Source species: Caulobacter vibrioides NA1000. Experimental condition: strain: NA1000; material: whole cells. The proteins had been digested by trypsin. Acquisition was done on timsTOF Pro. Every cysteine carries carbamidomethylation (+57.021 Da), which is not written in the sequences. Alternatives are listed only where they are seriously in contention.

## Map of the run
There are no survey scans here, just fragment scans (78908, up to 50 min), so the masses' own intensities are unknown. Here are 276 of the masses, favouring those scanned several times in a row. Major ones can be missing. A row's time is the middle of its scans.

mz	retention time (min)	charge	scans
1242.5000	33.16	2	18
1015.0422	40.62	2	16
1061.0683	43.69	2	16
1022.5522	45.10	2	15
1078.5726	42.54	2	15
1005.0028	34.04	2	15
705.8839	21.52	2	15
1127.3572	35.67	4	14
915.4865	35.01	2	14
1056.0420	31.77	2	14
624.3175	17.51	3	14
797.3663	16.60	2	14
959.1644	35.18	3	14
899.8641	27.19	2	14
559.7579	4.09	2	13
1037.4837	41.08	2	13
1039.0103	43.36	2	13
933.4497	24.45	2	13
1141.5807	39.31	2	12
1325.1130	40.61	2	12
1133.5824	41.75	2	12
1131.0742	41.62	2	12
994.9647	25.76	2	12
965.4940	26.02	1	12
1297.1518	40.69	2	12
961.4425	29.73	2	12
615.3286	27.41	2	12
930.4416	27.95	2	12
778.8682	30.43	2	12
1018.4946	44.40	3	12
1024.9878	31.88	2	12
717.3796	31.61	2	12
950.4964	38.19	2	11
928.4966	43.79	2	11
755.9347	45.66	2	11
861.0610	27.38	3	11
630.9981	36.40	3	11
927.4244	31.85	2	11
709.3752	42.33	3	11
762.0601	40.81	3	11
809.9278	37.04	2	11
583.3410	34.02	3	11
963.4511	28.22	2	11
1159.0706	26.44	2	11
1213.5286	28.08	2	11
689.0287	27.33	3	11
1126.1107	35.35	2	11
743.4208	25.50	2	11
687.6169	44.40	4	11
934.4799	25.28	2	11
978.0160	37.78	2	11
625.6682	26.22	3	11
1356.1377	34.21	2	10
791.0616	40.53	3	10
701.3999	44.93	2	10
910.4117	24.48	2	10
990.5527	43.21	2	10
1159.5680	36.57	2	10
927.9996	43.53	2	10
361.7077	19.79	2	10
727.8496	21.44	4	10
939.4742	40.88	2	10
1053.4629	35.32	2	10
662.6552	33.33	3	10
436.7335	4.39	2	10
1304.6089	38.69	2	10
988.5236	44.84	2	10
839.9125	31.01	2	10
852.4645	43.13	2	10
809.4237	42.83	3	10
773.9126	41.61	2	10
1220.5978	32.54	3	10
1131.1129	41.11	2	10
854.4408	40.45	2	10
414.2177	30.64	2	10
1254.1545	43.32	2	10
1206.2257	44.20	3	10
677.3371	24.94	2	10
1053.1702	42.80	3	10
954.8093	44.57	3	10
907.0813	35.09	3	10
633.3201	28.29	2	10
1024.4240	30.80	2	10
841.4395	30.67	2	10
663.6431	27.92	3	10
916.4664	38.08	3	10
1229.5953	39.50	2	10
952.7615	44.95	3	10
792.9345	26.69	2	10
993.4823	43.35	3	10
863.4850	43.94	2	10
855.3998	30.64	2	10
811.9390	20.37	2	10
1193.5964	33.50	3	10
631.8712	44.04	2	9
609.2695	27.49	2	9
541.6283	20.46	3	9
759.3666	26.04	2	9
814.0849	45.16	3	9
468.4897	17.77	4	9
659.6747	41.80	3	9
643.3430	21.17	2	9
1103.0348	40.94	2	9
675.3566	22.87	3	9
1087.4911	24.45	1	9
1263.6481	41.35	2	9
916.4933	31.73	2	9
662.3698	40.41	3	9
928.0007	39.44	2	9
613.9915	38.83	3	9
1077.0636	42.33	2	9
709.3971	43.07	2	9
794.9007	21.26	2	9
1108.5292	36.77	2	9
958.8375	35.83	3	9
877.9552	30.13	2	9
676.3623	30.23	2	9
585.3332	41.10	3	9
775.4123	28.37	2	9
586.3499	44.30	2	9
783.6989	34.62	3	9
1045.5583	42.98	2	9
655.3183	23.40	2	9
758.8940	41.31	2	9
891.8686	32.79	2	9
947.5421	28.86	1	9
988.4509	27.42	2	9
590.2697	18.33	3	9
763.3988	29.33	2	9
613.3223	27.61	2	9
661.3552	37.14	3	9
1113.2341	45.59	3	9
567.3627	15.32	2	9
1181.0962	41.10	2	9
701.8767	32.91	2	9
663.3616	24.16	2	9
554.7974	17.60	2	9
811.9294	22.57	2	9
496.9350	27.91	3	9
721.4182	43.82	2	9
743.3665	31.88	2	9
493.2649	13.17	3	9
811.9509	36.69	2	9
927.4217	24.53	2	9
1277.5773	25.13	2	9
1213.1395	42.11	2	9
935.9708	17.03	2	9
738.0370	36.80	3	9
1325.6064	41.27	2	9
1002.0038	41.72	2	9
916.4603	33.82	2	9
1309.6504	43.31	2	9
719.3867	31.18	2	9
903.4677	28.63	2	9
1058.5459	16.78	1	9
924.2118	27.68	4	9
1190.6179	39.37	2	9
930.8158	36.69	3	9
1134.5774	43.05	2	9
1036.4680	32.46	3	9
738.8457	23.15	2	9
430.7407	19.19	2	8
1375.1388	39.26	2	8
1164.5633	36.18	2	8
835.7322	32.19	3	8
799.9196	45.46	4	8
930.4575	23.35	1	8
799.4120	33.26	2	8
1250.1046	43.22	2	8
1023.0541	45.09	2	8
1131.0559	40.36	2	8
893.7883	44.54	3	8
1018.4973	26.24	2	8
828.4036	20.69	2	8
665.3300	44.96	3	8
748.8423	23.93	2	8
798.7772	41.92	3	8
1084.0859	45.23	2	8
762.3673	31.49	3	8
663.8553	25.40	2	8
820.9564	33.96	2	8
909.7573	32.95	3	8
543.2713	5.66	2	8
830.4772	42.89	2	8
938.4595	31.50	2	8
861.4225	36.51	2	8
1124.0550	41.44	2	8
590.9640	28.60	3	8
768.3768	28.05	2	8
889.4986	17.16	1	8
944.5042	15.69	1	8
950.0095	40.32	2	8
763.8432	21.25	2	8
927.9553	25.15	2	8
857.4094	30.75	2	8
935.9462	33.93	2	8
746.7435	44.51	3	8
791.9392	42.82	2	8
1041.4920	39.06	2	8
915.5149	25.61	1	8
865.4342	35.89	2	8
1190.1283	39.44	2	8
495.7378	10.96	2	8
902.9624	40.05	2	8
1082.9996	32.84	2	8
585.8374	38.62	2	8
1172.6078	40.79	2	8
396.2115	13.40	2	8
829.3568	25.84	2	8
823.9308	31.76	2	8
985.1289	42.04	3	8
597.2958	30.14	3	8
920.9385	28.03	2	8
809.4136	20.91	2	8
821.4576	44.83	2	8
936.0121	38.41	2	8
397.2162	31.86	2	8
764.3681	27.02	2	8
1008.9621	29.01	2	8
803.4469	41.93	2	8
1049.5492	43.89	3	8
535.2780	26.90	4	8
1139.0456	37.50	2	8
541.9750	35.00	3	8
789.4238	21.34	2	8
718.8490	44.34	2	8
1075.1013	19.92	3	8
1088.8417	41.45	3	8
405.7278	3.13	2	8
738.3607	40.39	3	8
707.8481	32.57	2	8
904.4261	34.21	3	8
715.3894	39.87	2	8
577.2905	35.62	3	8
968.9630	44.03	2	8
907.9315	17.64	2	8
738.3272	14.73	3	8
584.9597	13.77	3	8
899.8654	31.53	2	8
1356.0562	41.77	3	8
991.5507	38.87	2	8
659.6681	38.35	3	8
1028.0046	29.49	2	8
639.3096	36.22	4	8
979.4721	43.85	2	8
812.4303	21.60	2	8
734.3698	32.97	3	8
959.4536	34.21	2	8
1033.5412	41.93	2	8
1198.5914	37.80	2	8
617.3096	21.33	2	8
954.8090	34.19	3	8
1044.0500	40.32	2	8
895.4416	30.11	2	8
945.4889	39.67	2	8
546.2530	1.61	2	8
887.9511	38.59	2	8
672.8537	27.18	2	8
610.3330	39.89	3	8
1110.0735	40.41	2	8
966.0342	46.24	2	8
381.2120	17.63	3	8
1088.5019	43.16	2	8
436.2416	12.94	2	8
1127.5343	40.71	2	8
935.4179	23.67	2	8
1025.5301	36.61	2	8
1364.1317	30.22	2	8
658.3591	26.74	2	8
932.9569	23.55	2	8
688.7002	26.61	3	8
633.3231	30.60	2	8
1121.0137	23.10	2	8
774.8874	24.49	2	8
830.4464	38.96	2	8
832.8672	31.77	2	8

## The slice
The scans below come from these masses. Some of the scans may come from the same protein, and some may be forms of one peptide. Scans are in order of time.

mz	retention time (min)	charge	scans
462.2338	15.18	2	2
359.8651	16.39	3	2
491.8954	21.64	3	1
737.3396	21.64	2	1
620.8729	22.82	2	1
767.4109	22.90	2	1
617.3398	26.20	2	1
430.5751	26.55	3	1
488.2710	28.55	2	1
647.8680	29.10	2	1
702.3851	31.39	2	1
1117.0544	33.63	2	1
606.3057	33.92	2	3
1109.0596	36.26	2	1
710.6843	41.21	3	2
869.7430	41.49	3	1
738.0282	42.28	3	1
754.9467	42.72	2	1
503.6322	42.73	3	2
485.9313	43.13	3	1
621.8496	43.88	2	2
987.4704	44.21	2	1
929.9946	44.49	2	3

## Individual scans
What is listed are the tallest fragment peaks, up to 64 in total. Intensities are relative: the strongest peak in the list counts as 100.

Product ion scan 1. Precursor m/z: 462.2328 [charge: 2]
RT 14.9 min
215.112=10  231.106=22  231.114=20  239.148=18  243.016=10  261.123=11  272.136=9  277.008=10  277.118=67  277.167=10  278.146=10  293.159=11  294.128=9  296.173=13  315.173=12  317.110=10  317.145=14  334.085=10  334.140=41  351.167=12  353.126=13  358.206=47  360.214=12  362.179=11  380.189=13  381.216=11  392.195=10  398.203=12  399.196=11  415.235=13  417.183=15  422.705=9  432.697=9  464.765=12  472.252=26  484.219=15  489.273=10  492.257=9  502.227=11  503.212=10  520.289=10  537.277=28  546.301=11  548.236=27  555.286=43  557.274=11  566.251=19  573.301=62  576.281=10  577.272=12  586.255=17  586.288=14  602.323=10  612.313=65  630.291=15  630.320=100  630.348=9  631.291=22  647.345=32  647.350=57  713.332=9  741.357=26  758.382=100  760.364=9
Peak identities: none
Interpretation: unassigned

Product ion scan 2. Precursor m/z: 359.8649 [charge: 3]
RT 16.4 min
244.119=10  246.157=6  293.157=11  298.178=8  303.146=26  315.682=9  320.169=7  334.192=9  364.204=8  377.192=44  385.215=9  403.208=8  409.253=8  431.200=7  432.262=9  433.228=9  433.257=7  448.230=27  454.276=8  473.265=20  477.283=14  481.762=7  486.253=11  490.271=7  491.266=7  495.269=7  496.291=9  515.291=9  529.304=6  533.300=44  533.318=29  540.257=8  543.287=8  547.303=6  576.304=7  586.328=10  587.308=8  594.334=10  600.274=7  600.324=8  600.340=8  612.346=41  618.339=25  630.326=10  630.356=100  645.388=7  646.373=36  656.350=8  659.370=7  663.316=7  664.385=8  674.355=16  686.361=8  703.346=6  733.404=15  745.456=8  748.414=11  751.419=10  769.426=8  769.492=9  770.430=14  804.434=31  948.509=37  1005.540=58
Peak identities:
246.157: y(2) +AR
432.262: y(4) +VS
533.300: y(5) +T
630.356: y(6) +P
315.682: y(6)²⁺
448.230: b(4)
515.291: y(5)-H2O
612.346: y(6)-H2O
769.426: y(7)-NH3
385.215: y(7)-NH3²⁺
431.200: b(4)-NH3
298.178: internal PTV
377.192: internal GYR
454.276: internal RPTV
Interpretation: AGYRPTVSAR - 90%

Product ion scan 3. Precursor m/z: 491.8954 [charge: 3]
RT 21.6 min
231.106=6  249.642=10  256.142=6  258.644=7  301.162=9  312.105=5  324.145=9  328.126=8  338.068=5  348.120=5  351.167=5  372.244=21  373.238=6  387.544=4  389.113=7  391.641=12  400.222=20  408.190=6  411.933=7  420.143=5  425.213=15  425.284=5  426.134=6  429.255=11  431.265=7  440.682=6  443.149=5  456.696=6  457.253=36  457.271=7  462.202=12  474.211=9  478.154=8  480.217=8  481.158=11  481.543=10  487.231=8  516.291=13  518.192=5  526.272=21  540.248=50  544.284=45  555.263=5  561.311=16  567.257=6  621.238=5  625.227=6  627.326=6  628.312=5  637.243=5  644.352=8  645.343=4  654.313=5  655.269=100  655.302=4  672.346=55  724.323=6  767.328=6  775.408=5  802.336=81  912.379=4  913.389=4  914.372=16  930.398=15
Peak identities:
425.213: y(3) +YSR
540.248: y(4) +D
655.269: y(5) +D
802.336: y(6) +F
930.398: y(7) +Q
301.162: b(3) +RSG
457.253: b(5) +VG
544.284: b(6) +S
672.346: b(7) +Q
408.190: y(3)-NH3
912.379: y(7)-H2O
456.696: y(7)-H2O²⁺
526.272: b(6)-H2O
429.255: a(5)
516.291: a(6)
644.352: a(7)
481.158: internal DDYS
913.389: y(7)-H2O isotope
Interpretation: RSGVGSQFDDYSR - 99%

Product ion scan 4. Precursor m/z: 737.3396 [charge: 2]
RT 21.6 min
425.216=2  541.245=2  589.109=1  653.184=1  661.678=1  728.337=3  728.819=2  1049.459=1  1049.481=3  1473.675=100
Peak identities:
425.216: y(3) +YSR
1049.459: b(10)
728.337: precursor-H2O²⁺
728.819: precursor-NH3²⁺
1473.675: precursor
Interpretation: RSGVGSQFDDYSR - 60%

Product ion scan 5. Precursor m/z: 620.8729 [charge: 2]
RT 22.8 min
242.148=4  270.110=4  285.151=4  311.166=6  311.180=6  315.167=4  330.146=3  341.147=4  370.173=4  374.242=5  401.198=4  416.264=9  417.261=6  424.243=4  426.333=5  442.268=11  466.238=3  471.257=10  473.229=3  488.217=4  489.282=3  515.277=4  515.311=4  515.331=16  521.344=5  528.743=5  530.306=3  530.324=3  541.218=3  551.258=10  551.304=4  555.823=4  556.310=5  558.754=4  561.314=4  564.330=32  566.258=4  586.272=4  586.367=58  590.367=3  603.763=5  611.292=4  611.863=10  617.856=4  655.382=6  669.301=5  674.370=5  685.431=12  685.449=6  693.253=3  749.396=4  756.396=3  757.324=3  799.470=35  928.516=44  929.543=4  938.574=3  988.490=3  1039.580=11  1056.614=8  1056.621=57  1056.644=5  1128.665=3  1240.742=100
Peak identities:
416.264: y(3) +LQR
515.331: y(4) +V
586.367: y(5) +A
685.431: y(6) +V
799.470: y(7) +N
928.516: y(8) +E
1056.614: y(9) +K
564.330: y(10)²⁺ +A
442.268: b(4)
556.310: b(5) +N
655.382: b(6) +V
938.574: b(9) +AVL
1039.580: y(9)-NH3
555.823: y(10)-NH3²⁺
611.863: precursor-H2O²⁺
1240.742: precursor
242.148: internal LQ
471.257: internal KENV
Interpretation: IAKENVAVLQR - 99%

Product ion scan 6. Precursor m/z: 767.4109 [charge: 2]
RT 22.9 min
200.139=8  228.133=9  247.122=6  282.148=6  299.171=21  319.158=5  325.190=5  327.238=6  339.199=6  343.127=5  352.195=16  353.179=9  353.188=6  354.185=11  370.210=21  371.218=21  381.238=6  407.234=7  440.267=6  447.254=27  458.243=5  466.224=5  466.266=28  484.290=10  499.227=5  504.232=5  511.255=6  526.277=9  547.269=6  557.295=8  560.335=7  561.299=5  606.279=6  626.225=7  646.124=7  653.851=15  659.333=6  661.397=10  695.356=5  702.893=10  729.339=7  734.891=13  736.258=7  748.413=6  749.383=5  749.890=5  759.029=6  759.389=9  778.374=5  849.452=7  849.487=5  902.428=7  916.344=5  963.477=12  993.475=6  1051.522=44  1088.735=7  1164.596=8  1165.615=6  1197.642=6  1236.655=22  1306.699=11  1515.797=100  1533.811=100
Peak identities:
319.158: y(3) +DGK
447.254: y(4) +K
560.335: y(5) +L
661.397: y(6) +T
748.413: y(7) +S
849.452: y(8) +T
1051.522: y(10) +SD
526.277: y(10)²⁺
1164.596: y(11) +I
1306.699: y(13) +AA
653.851: y(13)²⁺
228.133: b(2) +QV
299.171: b(3) +A
370.210: b(4) +A
282.148: b(3)-NH3
352.195: b(4)-H2O
353.179: b(4)-NH3
466.266: b(5)-NH3
1197.642: b(12)-H2O
200.139: a(2)
1533.811: precursor
Interpretation: QVAAISDTSTLKDGK - 99%

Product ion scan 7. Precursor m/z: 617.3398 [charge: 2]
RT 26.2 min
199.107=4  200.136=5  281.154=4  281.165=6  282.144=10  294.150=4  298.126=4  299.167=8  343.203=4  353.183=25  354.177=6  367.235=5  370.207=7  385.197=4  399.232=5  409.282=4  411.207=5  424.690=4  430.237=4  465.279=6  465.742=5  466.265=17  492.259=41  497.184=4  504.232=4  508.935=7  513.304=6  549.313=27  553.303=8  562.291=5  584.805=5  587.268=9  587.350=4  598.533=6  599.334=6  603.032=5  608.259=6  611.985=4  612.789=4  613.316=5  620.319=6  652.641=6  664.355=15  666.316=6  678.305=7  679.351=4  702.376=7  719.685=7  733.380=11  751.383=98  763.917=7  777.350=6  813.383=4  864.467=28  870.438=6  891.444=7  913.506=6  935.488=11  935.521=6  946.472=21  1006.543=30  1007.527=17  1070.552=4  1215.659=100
Compared with scan 6, the neutral mass is about 300.14 Da lighter. Recurring here: scan 6's b(3) and b(4). Shifted by that mass: that scan's y(10) to 751.383 (y(7) here), y(11) to 864.467 (y(8) here), y(13) to 1006.543 (y(10) here).
Peak identities:
664.355: y(6)
751.383: y(7) +S
864.467: y(8) +I
935.488: y(9) +A
1006.543: y(10) +A
553.303: y(11)²⁺ +V
299.167: b(3) +QVA
370.207: b(4) +A
733.380: y(7)-H2O
281.165: b(3)-H2O
282.144: b(3)-NH3
353.183: b(4)-NH3
465.279: b(5)-H2O
466.265: b(5)-NH3
1070.552: b(11)-NH3
200.136: a(2)
Interpretation: QVAAISDTSTLK - 99%

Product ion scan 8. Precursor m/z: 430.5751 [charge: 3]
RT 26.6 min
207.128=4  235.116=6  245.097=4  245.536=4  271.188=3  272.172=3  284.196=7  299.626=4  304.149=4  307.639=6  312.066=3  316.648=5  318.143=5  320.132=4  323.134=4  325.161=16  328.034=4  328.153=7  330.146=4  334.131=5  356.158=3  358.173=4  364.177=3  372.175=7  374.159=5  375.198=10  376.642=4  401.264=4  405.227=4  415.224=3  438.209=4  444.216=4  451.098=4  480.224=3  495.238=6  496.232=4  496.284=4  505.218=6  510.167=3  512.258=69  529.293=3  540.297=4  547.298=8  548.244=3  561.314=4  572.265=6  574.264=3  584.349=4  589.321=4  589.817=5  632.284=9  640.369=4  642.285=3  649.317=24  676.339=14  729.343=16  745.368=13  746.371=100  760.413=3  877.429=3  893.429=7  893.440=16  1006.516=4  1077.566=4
Peak identities:
375.198: y(3) +AER
512.258: y(4) +H
649.317: y(5) +H
325.161: y(5)²⁺
746.371: y(6) +P
893.440: y(7) +F
1006.516: y(8) +L
1077.566: y(9) +A
284.196: b(3) +IVA
358.173: y(3)-NH3
495.238: y(4)-NH3
632.284: y(5)-NH3
316.648: y(5)-NH3²⁺
729.343: y(6)-NH3
Interpretation: IVALFPHHAER - 99%

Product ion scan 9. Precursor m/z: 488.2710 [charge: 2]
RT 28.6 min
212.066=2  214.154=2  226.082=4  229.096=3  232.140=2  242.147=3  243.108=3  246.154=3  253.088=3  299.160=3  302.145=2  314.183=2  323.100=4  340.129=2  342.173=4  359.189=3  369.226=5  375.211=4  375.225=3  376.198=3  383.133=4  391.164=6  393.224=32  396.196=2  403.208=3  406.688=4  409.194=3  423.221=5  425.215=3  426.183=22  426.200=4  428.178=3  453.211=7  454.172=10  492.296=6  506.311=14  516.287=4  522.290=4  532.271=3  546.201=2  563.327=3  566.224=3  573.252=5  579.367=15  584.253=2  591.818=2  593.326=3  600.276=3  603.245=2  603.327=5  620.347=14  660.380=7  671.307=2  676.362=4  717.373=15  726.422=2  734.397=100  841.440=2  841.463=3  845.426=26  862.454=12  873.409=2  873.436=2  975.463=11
Peak identities:
246.154: y(2) +AR
393.224: y(3) +F
506.311: y(4) +I
620.347: y(5) +N
734.397: y(6) +N
862.454: y(7) +Q
242.147: b(2) +LQ
375.211: y(3)-H2O
376.198: y(3)-NH3
603.327: y(5)-NH3
717.373: y(6)-NH3
359.189: y(6)-NH3²⁺
845.426: y(7)-NH3
423.221: y(7)-NH3²⁺
453.211: b(4)-NH3
214.154: a(2)
243.108: internal QN
Interpretation: LQNNIFAR - 99%

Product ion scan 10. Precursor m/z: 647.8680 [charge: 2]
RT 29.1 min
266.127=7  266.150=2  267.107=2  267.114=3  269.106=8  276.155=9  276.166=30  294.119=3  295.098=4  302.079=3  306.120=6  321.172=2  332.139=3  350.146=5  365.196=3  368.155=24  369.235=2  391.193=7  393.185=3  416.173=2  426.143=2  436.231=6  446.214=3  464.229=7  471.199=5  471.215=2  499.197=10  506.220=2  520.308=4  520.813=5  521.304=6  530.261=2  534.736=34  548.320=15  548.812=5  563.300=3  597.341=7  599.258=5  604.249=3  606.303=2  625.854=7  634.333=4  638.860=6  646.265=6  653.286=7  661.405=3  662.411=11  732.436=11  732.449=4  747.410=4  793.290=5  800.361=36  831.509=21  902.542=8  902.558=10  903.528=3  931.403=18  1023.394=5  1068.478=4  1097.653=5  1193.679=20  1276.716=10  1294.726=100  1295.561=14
Peak identities:
548.320: y(4)
661.405: y(5) +I
732.436: y(6) +A
831.509: y(7) +V
902.542: y(8) +A
520.308: y(9)²⁺ +H
548.812: y(10)²⁺ +G
1193.679: y(11) +P
597.341: y(11)²⁺
393.185: b(4)
464.229: b(5) +A
563.300: b(6) +V
634.333: b(7) +A
747.410: b(8) +I
446.214: b(5)-H2O
365.196: a(4)
436.231: a(5)
638.860: precursor-H2O²⁺
1294.726: precursor
266.127: internal GHA
520.813: y(9)²⁺ isotope
Interpretation: TPGHAVAIYPIR - 99%

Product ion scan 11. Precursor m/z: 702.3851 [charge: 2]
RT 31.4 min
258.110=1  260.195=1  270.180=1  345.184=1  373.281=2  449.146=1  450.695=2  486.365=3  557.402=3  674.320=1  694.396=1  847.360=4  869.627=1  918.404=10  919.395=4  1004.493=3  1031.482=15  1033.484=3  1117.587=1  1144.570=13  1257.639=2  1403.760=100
Peak identities:
260.195: y(2) +IK
373.281: y(3) +L
486.365: y(4) +I
557.402: y(5) +A
847.360: b(7)
918.404: b(8) +A
1031.482: b(9) +I
1144.570: b(10) +L
1257.639: b(11) +I
450.695: b(8)-H2O²⁺
1403.760: precursor
Interpretation: MTREEAEAILIK - 90%

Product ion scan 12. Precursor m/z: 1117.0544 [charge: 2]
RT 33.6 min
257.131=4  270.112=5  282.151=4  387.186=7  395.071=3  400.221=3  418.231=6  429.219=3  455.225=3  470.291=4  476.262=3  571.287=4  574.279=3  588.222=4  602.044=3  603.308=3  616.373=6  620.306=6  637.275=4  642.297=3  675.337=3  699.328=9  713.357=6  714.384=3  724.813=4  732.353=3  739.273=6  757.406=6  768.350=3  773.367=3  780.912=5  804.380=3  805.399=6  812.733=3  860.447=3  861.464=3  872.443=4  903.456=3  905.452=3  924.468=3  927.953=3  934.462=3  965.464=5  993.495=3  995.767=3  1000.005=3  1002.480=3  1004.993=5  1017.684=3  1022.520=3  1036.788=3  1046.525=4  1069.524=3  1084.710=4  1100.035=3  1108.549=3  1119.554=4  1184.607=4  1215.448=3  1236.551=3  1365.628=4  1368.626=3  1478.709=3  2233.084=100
Peak identities:
418.231: y(4)
616.373: y(6) +VV
860.447: y(8) +PM[Oxidation]
387.186: b(4)
757.406: b(8)
872.443: b(9) +D
400.221: y(4)-H2O
993.495: y(20)-NH3²⁺
270.112: b(3)-H2O
1069.524: b(11)-H2O
1108.549: precursor-NH3²⁺
Interpretation: TEGVVTAVDNTTGQPM[Oxidation]VVVDGK - 90%

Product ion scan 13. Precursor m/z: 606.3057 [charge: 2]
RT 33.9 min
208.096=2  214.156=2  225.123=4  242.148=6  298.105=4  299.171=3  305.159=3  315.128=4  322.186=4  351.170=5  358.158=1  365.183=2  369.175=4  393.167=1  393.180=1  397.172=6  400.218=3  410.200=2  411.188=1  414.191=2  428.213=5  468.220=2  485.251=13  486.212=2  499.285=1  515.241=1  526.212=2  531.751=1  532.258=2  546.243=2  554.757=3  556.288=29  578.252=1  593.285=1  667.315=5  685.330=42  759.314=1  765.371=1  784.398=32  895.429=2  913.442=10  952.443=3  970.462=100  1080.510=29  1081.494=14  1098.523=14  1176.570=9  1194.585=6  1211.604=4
Peak identities:
322.186: y(2) +FR
485.251: y(3) +Y
556.288: y(4) +A
685.330: y(5) +E
784.398: y(6) +V
913.442: y(7) +E
970.462: y(8) +G
1098.523: y(9) +Q
242.148: b(2) +LQ
299.171: b(3) +G
428.213: b(4) +E
305.159: y(2)-NH3
468.220: y(3)-NH3
667.315: y(5)-H2O
895.429: y(7)-H2O
952.443: y(8)-H2O
1080.510: y(9)-H2O
1081.494: y(9)-NH3
225.123: b(2)-NH3
410.200: b(4)-H2O
411.188: b(4)-NH3
214.156: a(2)
400.218: a(4)
1211.604: precursor
315.128: internal QGE
358.158: internal EVE
Interpretation: LQGEVEAYFR - 99%

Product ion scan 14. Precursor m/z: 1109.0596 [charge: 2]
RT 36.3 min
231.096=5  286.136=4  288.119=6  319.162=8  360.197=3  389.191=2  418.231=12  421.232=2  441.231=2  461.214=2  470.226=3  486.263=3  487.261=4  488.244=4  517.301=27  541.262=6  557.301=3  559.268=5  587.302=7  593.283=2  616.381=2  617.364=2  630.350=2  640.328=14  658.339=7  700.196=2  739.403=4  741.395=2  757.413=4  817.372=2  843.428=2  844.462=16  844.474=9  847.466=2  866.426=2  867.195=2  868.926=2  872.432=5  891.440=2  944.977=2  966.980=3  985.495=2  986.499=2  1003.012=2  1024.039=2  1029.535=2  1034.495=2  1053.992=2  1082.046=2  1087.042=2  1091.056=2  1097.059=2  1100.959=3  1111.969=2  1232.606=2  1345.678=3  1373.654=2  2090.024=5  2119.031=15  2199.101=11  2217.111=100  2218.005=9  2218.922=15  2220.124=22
Relative to scan 12, the neutral mass is about 15.99 Da lighter. The peaks in common include scan 12's b(8), b(9) and y(4). Moved by the same mass: that scan's y(8) to 844.462.
Peak identities:
319.162: y(3) +DGK
418.231: y(4) +V
517.301: y(5) +V
844.462: y(8) +PMV
1029.535: y(10) +GQ
1345.678: y(13) +NTT
866.426: y(17)²⁺
231.096: b(2) +TE
288.119: b(3) +G
486.263: b(5) +VV
587.302: b(6) +T
658.339: b(7) +A
757.413: b(8) +V
872.432: b(9) +D
1373.654: b(14)
985.495: y(20)-NH3²⁺
640.328: b(7)-H2O
739.403: b(8)-H2O
630.350: a(7)
2217.111: precursor
Interpretation: TEGVVTAVDNTTGQPMVVVDGK - 99%

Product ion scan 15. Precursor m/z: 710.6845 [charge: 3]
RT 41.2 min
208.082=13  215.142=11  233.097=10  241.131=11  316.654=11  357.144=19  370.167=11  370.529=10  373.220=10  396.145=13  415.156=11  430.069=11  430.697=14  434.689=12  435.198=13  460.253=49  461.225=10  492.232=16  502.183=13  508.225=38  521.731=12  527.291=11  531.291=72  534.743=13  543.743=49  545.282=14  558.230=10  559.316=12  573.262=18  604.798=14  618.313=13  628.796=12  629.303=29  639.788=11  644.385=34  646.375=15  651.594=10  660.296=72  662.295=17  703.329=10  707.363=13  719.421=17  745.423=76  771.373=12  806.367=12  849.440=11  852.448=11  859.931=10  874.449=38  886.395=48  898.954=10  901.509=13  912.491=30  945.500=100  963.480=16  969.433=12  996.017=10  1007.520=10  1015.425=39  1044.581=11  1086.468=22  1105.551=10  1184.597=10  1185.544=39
Peak identities:
460.253: y(4)
531.291: y(5) +A
644.385: y(6) +L
745.423: y(7) +T
373.220: y(7)²⁺
874.449: y(8) +E
945.500: y(9) +A
1044.581: y(10) +V
573.262: b(5)
660.296: b(6) +S
886.395: b(8) +PE
1015.425: b(9) +E
508.225: b(9)²⁺
1086.468: b(10) +A
543.743: b(10)²⁺
1185.544: b(11) +V
628.796: b(12)²⁺ +A
370.167: b(7)-H2O²⁺
434.689: b(8)-H2O²⁺
534.743: b(10)-H2O²⁺
215.142: internal TL
Interpretation: RAESESPEEAVAETLAGDLR - 99%

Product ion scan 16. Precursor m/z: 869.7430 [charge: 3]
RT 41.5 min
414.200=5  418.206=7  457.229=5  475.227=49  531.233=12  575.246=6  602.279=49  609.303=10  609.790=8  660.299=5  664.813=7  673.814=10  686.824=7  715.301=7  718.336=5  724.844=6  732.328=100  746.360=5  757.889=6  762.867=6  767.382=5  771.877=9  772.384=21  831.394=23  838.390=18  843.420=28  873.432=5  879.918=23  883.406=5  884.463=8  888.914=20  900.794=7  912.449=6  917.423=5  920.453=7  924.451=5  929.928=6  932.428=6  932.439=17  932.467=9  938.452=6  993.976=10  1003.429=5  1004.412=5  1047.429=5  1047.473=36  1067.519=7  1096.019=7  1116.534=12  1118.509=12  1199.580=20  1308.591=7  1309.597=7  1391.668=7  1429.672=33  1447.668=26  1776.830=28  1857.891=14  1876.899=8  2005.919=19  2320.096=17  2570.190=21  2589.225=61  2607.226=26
Peak identities:
418.206: y(3) +QDR
475.227: y(4) +G
732.328: y(6) +EQ
831.394: y(7) +V
932.439: y(8) +T
1047.473: y(9) +D
746.360: y(13)²⁺
2005.919: y(18)
531.233: b(5)
602.279: b(6) +A
772.384: b(8) +GL
843.420: b(9) +A
1116.534: b(11) +CL
609.303: b(12)²⁺ +T
673.814: b(13)²⁺ +E
1447.668: b(14) +T
838.390: b(16)²⁺ +LD
1776.830: b(17) +T
888.914: b(17)²⁺
938.452: b(18)²⁺ +V
715.301: y(6)-NH3
686.824: y(12)-H2O²⁺
1199.580: b(12)-H2O
664.813: b(13)-H2O²⁺
1429.672: b(14)-H2O
771.877: b(15)-H2O²⁺
879.918: b(17)-H2O²⁺
1857.891: b(18)-H2O
929.928: b(18)-NH3²⁺
993.976: b(19)-H2O²⁺
2607.226: precursor
414.200: internal VEQG
Interpretation: KTDDAAGLACLTETLDTVEQGQDR - 99%

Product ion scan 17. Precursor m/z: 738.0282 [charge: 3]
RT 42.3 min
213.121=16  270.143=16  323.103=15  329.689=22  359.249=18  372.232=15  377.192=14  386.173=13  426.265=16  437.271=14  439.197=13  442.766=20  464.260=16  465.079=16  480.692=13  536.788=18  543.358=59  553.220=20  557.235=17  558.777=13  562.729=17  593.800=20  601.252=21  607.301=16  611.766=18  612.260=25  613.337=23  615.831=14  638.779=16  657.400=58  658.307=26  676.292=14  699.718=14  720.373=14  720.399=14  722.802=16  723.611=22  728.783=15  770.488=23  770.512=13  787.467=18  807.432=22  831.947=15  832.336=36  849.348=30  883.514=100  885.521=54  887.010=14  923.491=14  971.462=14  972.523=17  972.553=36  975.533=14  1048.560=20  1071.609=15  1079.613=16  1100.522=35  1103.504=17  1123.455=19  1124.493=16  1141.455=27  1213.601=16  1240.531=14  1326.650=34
Peak identities:
543.358: y(5)
657.400: y(6) +N
770.488: y(7) +L
972.553: y(9) +DS
1071.609: y(10) +V
1141.455: b(9)
1240.531: b(10) +V
832.336: b(7)-H2O
480.692: b(8)-H2O²⁺
1123.455: b(9)-H2O
611.766: b(10)-H2O²⁺
612.260: b(10)-NH3²⁺
Interpretation: EFFDHSSQYVDSLNAIIAR - 90%

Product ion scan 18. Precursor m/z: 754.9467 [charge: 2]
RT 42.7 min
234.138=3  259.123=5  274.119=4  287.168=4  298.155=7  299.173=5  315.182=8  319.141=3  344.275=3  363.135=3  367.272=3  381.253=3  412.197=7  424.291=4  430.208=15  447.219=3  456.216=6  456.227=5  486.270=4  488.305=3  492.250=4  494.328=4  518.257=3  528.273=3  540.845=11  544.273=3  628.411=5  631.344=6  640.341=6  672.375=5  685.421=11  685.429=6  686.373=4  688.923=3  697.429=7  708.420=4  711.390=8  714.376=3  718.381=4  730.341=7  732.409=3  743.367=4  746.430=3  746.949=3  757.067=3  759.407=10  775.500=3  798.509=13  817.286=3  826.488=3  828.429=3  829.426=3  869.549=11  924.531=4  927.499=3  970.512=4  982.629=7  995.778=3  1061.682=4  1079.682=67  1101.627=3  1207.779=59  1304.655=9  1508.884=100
Peak identities:
628.411: y(6)
685.421: y(7) +G
798.509: y(8) +L
869.549: y(9) +A
982.629: y(10) +L
1079.682: y(11) +P
1207.779: y(12) +K
697.429: y(13)²⁺ +W
430.208: b(3) +DWK
640.341: b(5) +PL
711.390: b(6) +A
287.168: y(3)-H2O
1061.682: y(11)-H2O
688.923: y(13)-NH3²⁺
412.197: b(3)-H2O
274.119: a(2)
746.430: precursor-NH3²⁺
1508.884: precursor
315.182: internal WK
Interpretation: DWKPLALGPLIASK - 99%

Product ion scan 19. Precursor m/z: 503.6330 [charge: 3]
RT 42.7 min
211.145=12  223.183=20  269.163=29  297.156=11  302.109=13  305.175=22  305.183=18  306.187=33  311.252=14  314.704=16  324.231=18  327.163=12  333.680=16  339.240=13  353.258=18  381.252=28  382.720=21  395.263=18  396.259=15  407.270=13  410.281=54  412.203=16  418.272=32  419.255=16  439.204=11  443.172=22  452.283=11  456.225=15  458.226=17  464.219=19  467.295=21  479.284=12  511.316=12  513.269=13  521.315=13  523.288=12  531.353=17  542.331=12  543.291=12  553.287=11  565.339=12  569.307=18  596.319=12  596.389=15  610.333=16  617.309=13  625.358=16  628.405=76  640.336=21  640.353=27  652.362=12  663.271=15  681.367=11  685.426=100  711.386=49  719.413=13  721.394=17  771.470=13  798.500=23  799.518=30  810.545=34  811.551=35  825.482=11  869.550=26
The same neutral mass as scan 18, in a different charge state and at about the same time. The peaks in common include scan 18's b(5), b(6), y(6), y(7) and y(9).
Peak identities:
305.183: y(3) +ASK
418.272: y(4) +I
531.353: y(5) +L
628.405: y(6) +P
314.704: y(6)²⁺
685.426: y(7) +G
869.550: y(9) +AL
640.353: b(5)
711.386: b(6) +A
412.203: b(3)-H2O
324.231: internal PLI
339.240: internal KPL
381.252: internal LGPL
410.281: internal KPLA
Interpretation: DWKPLALGPLIASK - 99%

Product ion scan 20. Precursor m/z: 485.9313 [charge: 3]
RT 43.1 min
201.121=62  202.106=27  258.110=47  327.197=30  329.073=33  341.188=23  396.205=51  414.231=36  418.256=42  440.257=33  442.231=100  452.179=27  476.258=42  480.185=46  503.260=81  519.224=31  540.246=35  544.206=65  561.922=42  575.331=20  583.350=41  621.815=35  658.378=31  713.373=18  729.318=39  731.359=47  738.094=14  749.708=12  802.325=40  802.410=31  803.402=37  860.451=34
Peak identities:
503.260: y(4)
731.359: y(6) +DL
802.410: y(7) +A
442.231: b(5)
258.110: internal ADA
Interpretation: ALADAIVADLEAQR - 90%

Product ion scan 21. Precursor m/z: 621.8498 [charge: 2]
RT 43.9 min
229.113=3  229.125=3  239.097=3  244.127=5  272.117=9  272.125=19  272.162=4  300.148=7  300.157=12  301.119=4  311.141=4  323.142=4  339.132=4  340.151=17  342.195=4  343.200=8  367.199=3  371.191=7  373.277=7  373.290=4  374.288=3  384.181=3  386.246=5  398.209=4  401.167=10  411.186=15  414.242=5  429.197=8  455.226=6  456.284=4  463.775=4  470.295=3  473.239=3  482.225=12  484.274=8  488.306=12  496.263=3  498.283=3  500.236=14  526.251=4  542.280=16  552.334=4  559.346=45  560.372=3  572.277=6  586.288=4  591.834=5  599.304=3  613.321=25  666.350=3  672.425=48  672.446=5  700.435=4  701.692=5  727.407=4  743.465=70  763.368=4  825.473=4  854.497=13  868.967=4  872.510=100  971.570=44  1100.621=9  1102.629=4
Peak identities:
373.277: y(3) +LLK
488.306: y(4) +D
559.346: y(5) +A
672.425: y(6) +L
743.465: y(7) +A
872.510: y(8) +E
971.570: y(9) +V
1100.621: y(10) +E
272.125: b(3) +AAE
371.191: b(4) +V
500.236: b(5) +E
470.295: y(4)-H2O
854.497: y(8)-H2O
482.225: b(5)-H2O
666.350: b(7)-H2O
244.127: a(3)
343.200: a(4)
300.157: internal AEV
429.197: internal AEVE
Interpretation: AAEVEALADLLK - 99%

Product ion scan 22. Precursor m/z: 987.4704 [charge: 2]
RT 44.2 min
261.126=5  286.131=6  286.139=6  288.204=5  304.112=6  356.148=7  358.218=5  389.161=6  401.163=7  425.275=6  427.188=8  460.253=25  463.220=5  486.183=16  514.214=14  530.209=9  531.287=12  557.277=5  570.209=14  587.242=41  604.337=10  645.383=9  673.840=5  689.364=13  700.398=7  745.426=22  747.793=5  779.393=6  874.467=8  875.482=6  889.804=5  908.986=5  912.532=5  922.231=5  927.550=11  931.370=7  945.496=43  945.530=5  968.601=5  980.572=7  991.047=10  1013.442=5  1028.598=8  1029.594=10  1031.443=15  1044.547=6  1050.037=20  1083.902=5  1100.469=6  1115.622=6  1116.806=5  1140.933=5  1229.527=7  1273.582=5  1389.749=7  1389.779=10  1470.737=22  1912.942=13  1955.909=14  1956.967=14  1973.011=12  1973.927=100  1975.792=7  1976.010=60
Against scan 15, the neutral mass is about 156.11 Da lighter. The peaks in common include that scan's y(4), y(5), y(7), y(8) and y(9).
Peak identities:
288.204: y(2) +LR
460.253: y(4) +GD
531.287: y(5) +A
745.426: y(7) +TL
874.467: y(8) +E
945.496: y(9) +A
1115.622: y(11) +AV
1470.737: y(14) +PEE
779.393: y(15)²⁺ +S
1100.469: b(11)
1229.527: b(12) +E
486.183: b(5)-H2O
1973.927: precursor
286.139: internal GDL
304.112: internal SES
356.148: internal PEE
Interpretation: AESESPEEAVAETLAGDLR - 99%

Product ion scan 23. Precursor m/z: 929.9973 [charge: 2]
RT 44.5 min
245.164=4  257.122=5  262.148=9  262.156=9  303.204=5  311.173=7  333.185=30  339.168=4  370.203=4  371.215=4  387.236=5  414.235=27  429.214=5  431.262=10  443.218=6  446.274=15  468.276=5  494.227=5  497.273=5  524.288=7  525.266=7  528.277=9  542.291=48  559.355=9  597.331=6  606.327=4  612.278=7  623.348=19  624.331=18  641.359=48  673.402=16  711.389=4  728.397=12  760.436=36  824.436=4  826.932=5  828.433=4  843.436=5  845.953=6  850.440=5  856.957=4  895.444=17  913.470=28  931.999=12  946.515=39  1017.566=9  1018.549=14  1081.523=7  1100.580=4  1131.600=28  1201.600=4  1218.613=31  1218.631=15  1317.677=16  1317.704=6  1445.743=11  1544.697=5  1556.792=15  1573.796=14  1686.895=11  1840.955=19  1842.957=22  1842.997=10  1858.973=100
Peak identities:
262.148: y(2) +SR
333.185: y(3) +A
446.274: y(4) +L
559.355: y(5) +L
673.402: y(6) +N
760.436: y(7) +S
946.515: y(8) +W
1017.566: y(9) +A
1131.600: y(10) +N
1218.631: y(11) +S
1317.704: y(12) +V
1445.743: y(13) +Q
1573.796: y(14) +Q
1686.895: y(15) +I
414.235: b(4)
542.291: b(5) +Q
641.359: b(6) +V
728.397: b(7) +S
913.470: b(9) +NA
1201.600: y(11)-NH3
1556.792: y(14)-NH3
524.288: b(5)-H2O
525.266: b(5)-NH3
623.348: b(6)-H2O
624.331: b(6)-NH3
824.436: b(8)-H2O
1081.523: b(10)-H2O
1858.973: precursor
Interpretation: TAIQQVSNAWSNLLASR - 99%

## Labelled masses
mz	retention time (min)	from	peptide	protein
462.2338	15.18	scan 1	unassigned	-
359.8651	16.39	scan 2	AGYRPTVSAR	rsaFb
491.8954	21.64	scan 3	RSGVGSQFDDYSR	rsaFb
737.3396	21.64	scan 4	RSGVGSQFDDYSR (uncertain)	rsaFb, if the peptide is right
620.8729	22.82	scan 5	IAKENVAVLQR	rsaFb
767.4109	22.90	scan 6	QVAAISDTSTLKDGK	flgD
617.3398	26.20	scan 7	QVAAISDTSTLK	flgD
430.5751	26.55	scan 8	IVALFPHHAER	PerM-family permease (A0A0H3C5X4)
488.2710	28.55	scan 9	LQNNIFAR	Tetratricopeptide repeat family protein (A0A0H3C4K3)
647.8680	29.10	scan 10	TPGHAVAIYPIR	GumN superfamily protein (A0A0H3C5F2)
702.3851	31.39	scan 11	MTREEAEAILIK	Tetratricopeptide repeat family protein (A0A0H3C4K3)
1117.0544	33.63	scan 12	TEGVVTAVDNTTGQPM[Oxidation]VVVDGK	flgD
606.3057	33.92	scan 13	LQGEVEAYFR	Glutathione peroxidase (A0A0H3CBN3)
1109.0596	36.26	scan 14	TEGVVTAVDNTTGQPMVVVDGK	flgD
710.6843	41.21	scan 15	RAESESPEEAVAETLAGDLR	Tetratricopeptide repeat family protein (A0A0H3C4K3)
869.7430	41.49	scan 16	KTDDAAGLACLTETLDTVEQGQDR	GumN superfamily protein (A0A0H3C5F2)
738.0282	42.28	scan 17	EFFDHSSQYVDSLNAIIAR	PerM-family permease (A0A0H3C5X4)
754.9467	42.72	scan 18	DWKPLALGPLIASK	GumN superfamily protein (A0A0H3C5F2)
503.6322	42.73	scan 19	DWKPLALGPLIASK	GumN superfamily protein (A0A0H3C5F2)
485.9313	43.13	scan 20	ALADAIVADLEAQR	Heme chaperone HemW (A0A0H3C631)
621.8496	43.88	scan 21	AAEVEALADLLK	GumN superfamily protein (A0A0H3C5F2)
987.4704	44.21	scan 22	AESESPEEAVAETLAGDLR	Tetratricopeptide repeat family protein (A0A0H3C4K3)
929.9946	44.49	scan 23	TAIQQVSNAWSNLLASR	rsaFb

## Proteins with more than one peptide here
- Scans 2, 3, 5 and 23: 4 peptides of Type I secretion outer membrane protein rsaFb (rsaFb, A0A0H3C7S5). These scans cover residues 158-168, 273-282, 292-304 and 346-362 of its 483 residues. Scan 4 may belong here too.
- Scans 6, 7, 12 and 14: 3 peptides of Basal-body rod modification protein FlgD (flgD, A0A0H3C6U8). These scans cover residues 95-109 and 191-212 of its 227 residues.
- Scans 8 and 17: 2 peptides of PerM-family permease (CCNA_00087, A0A0H3C5X4). These scans cover residues 91-109 and 177-187 of its 369 residues.
- Scans 9, 11, 15 and 22: 4 peptides of Tetratricopeptide repeat family protein (CCNA_00141, A0A0H3C4K3). These scans cover residues 1-12, 57-76 and 190-197 of its 271 residues.
- Scans 10, 16, 18, 19 and 21: 4 peptides of GumN superfamily protein (CCNA_00733, A0A0H3C5F2). These scans cover residues 142-155, 200-223 and 265-288 of its 312 residues.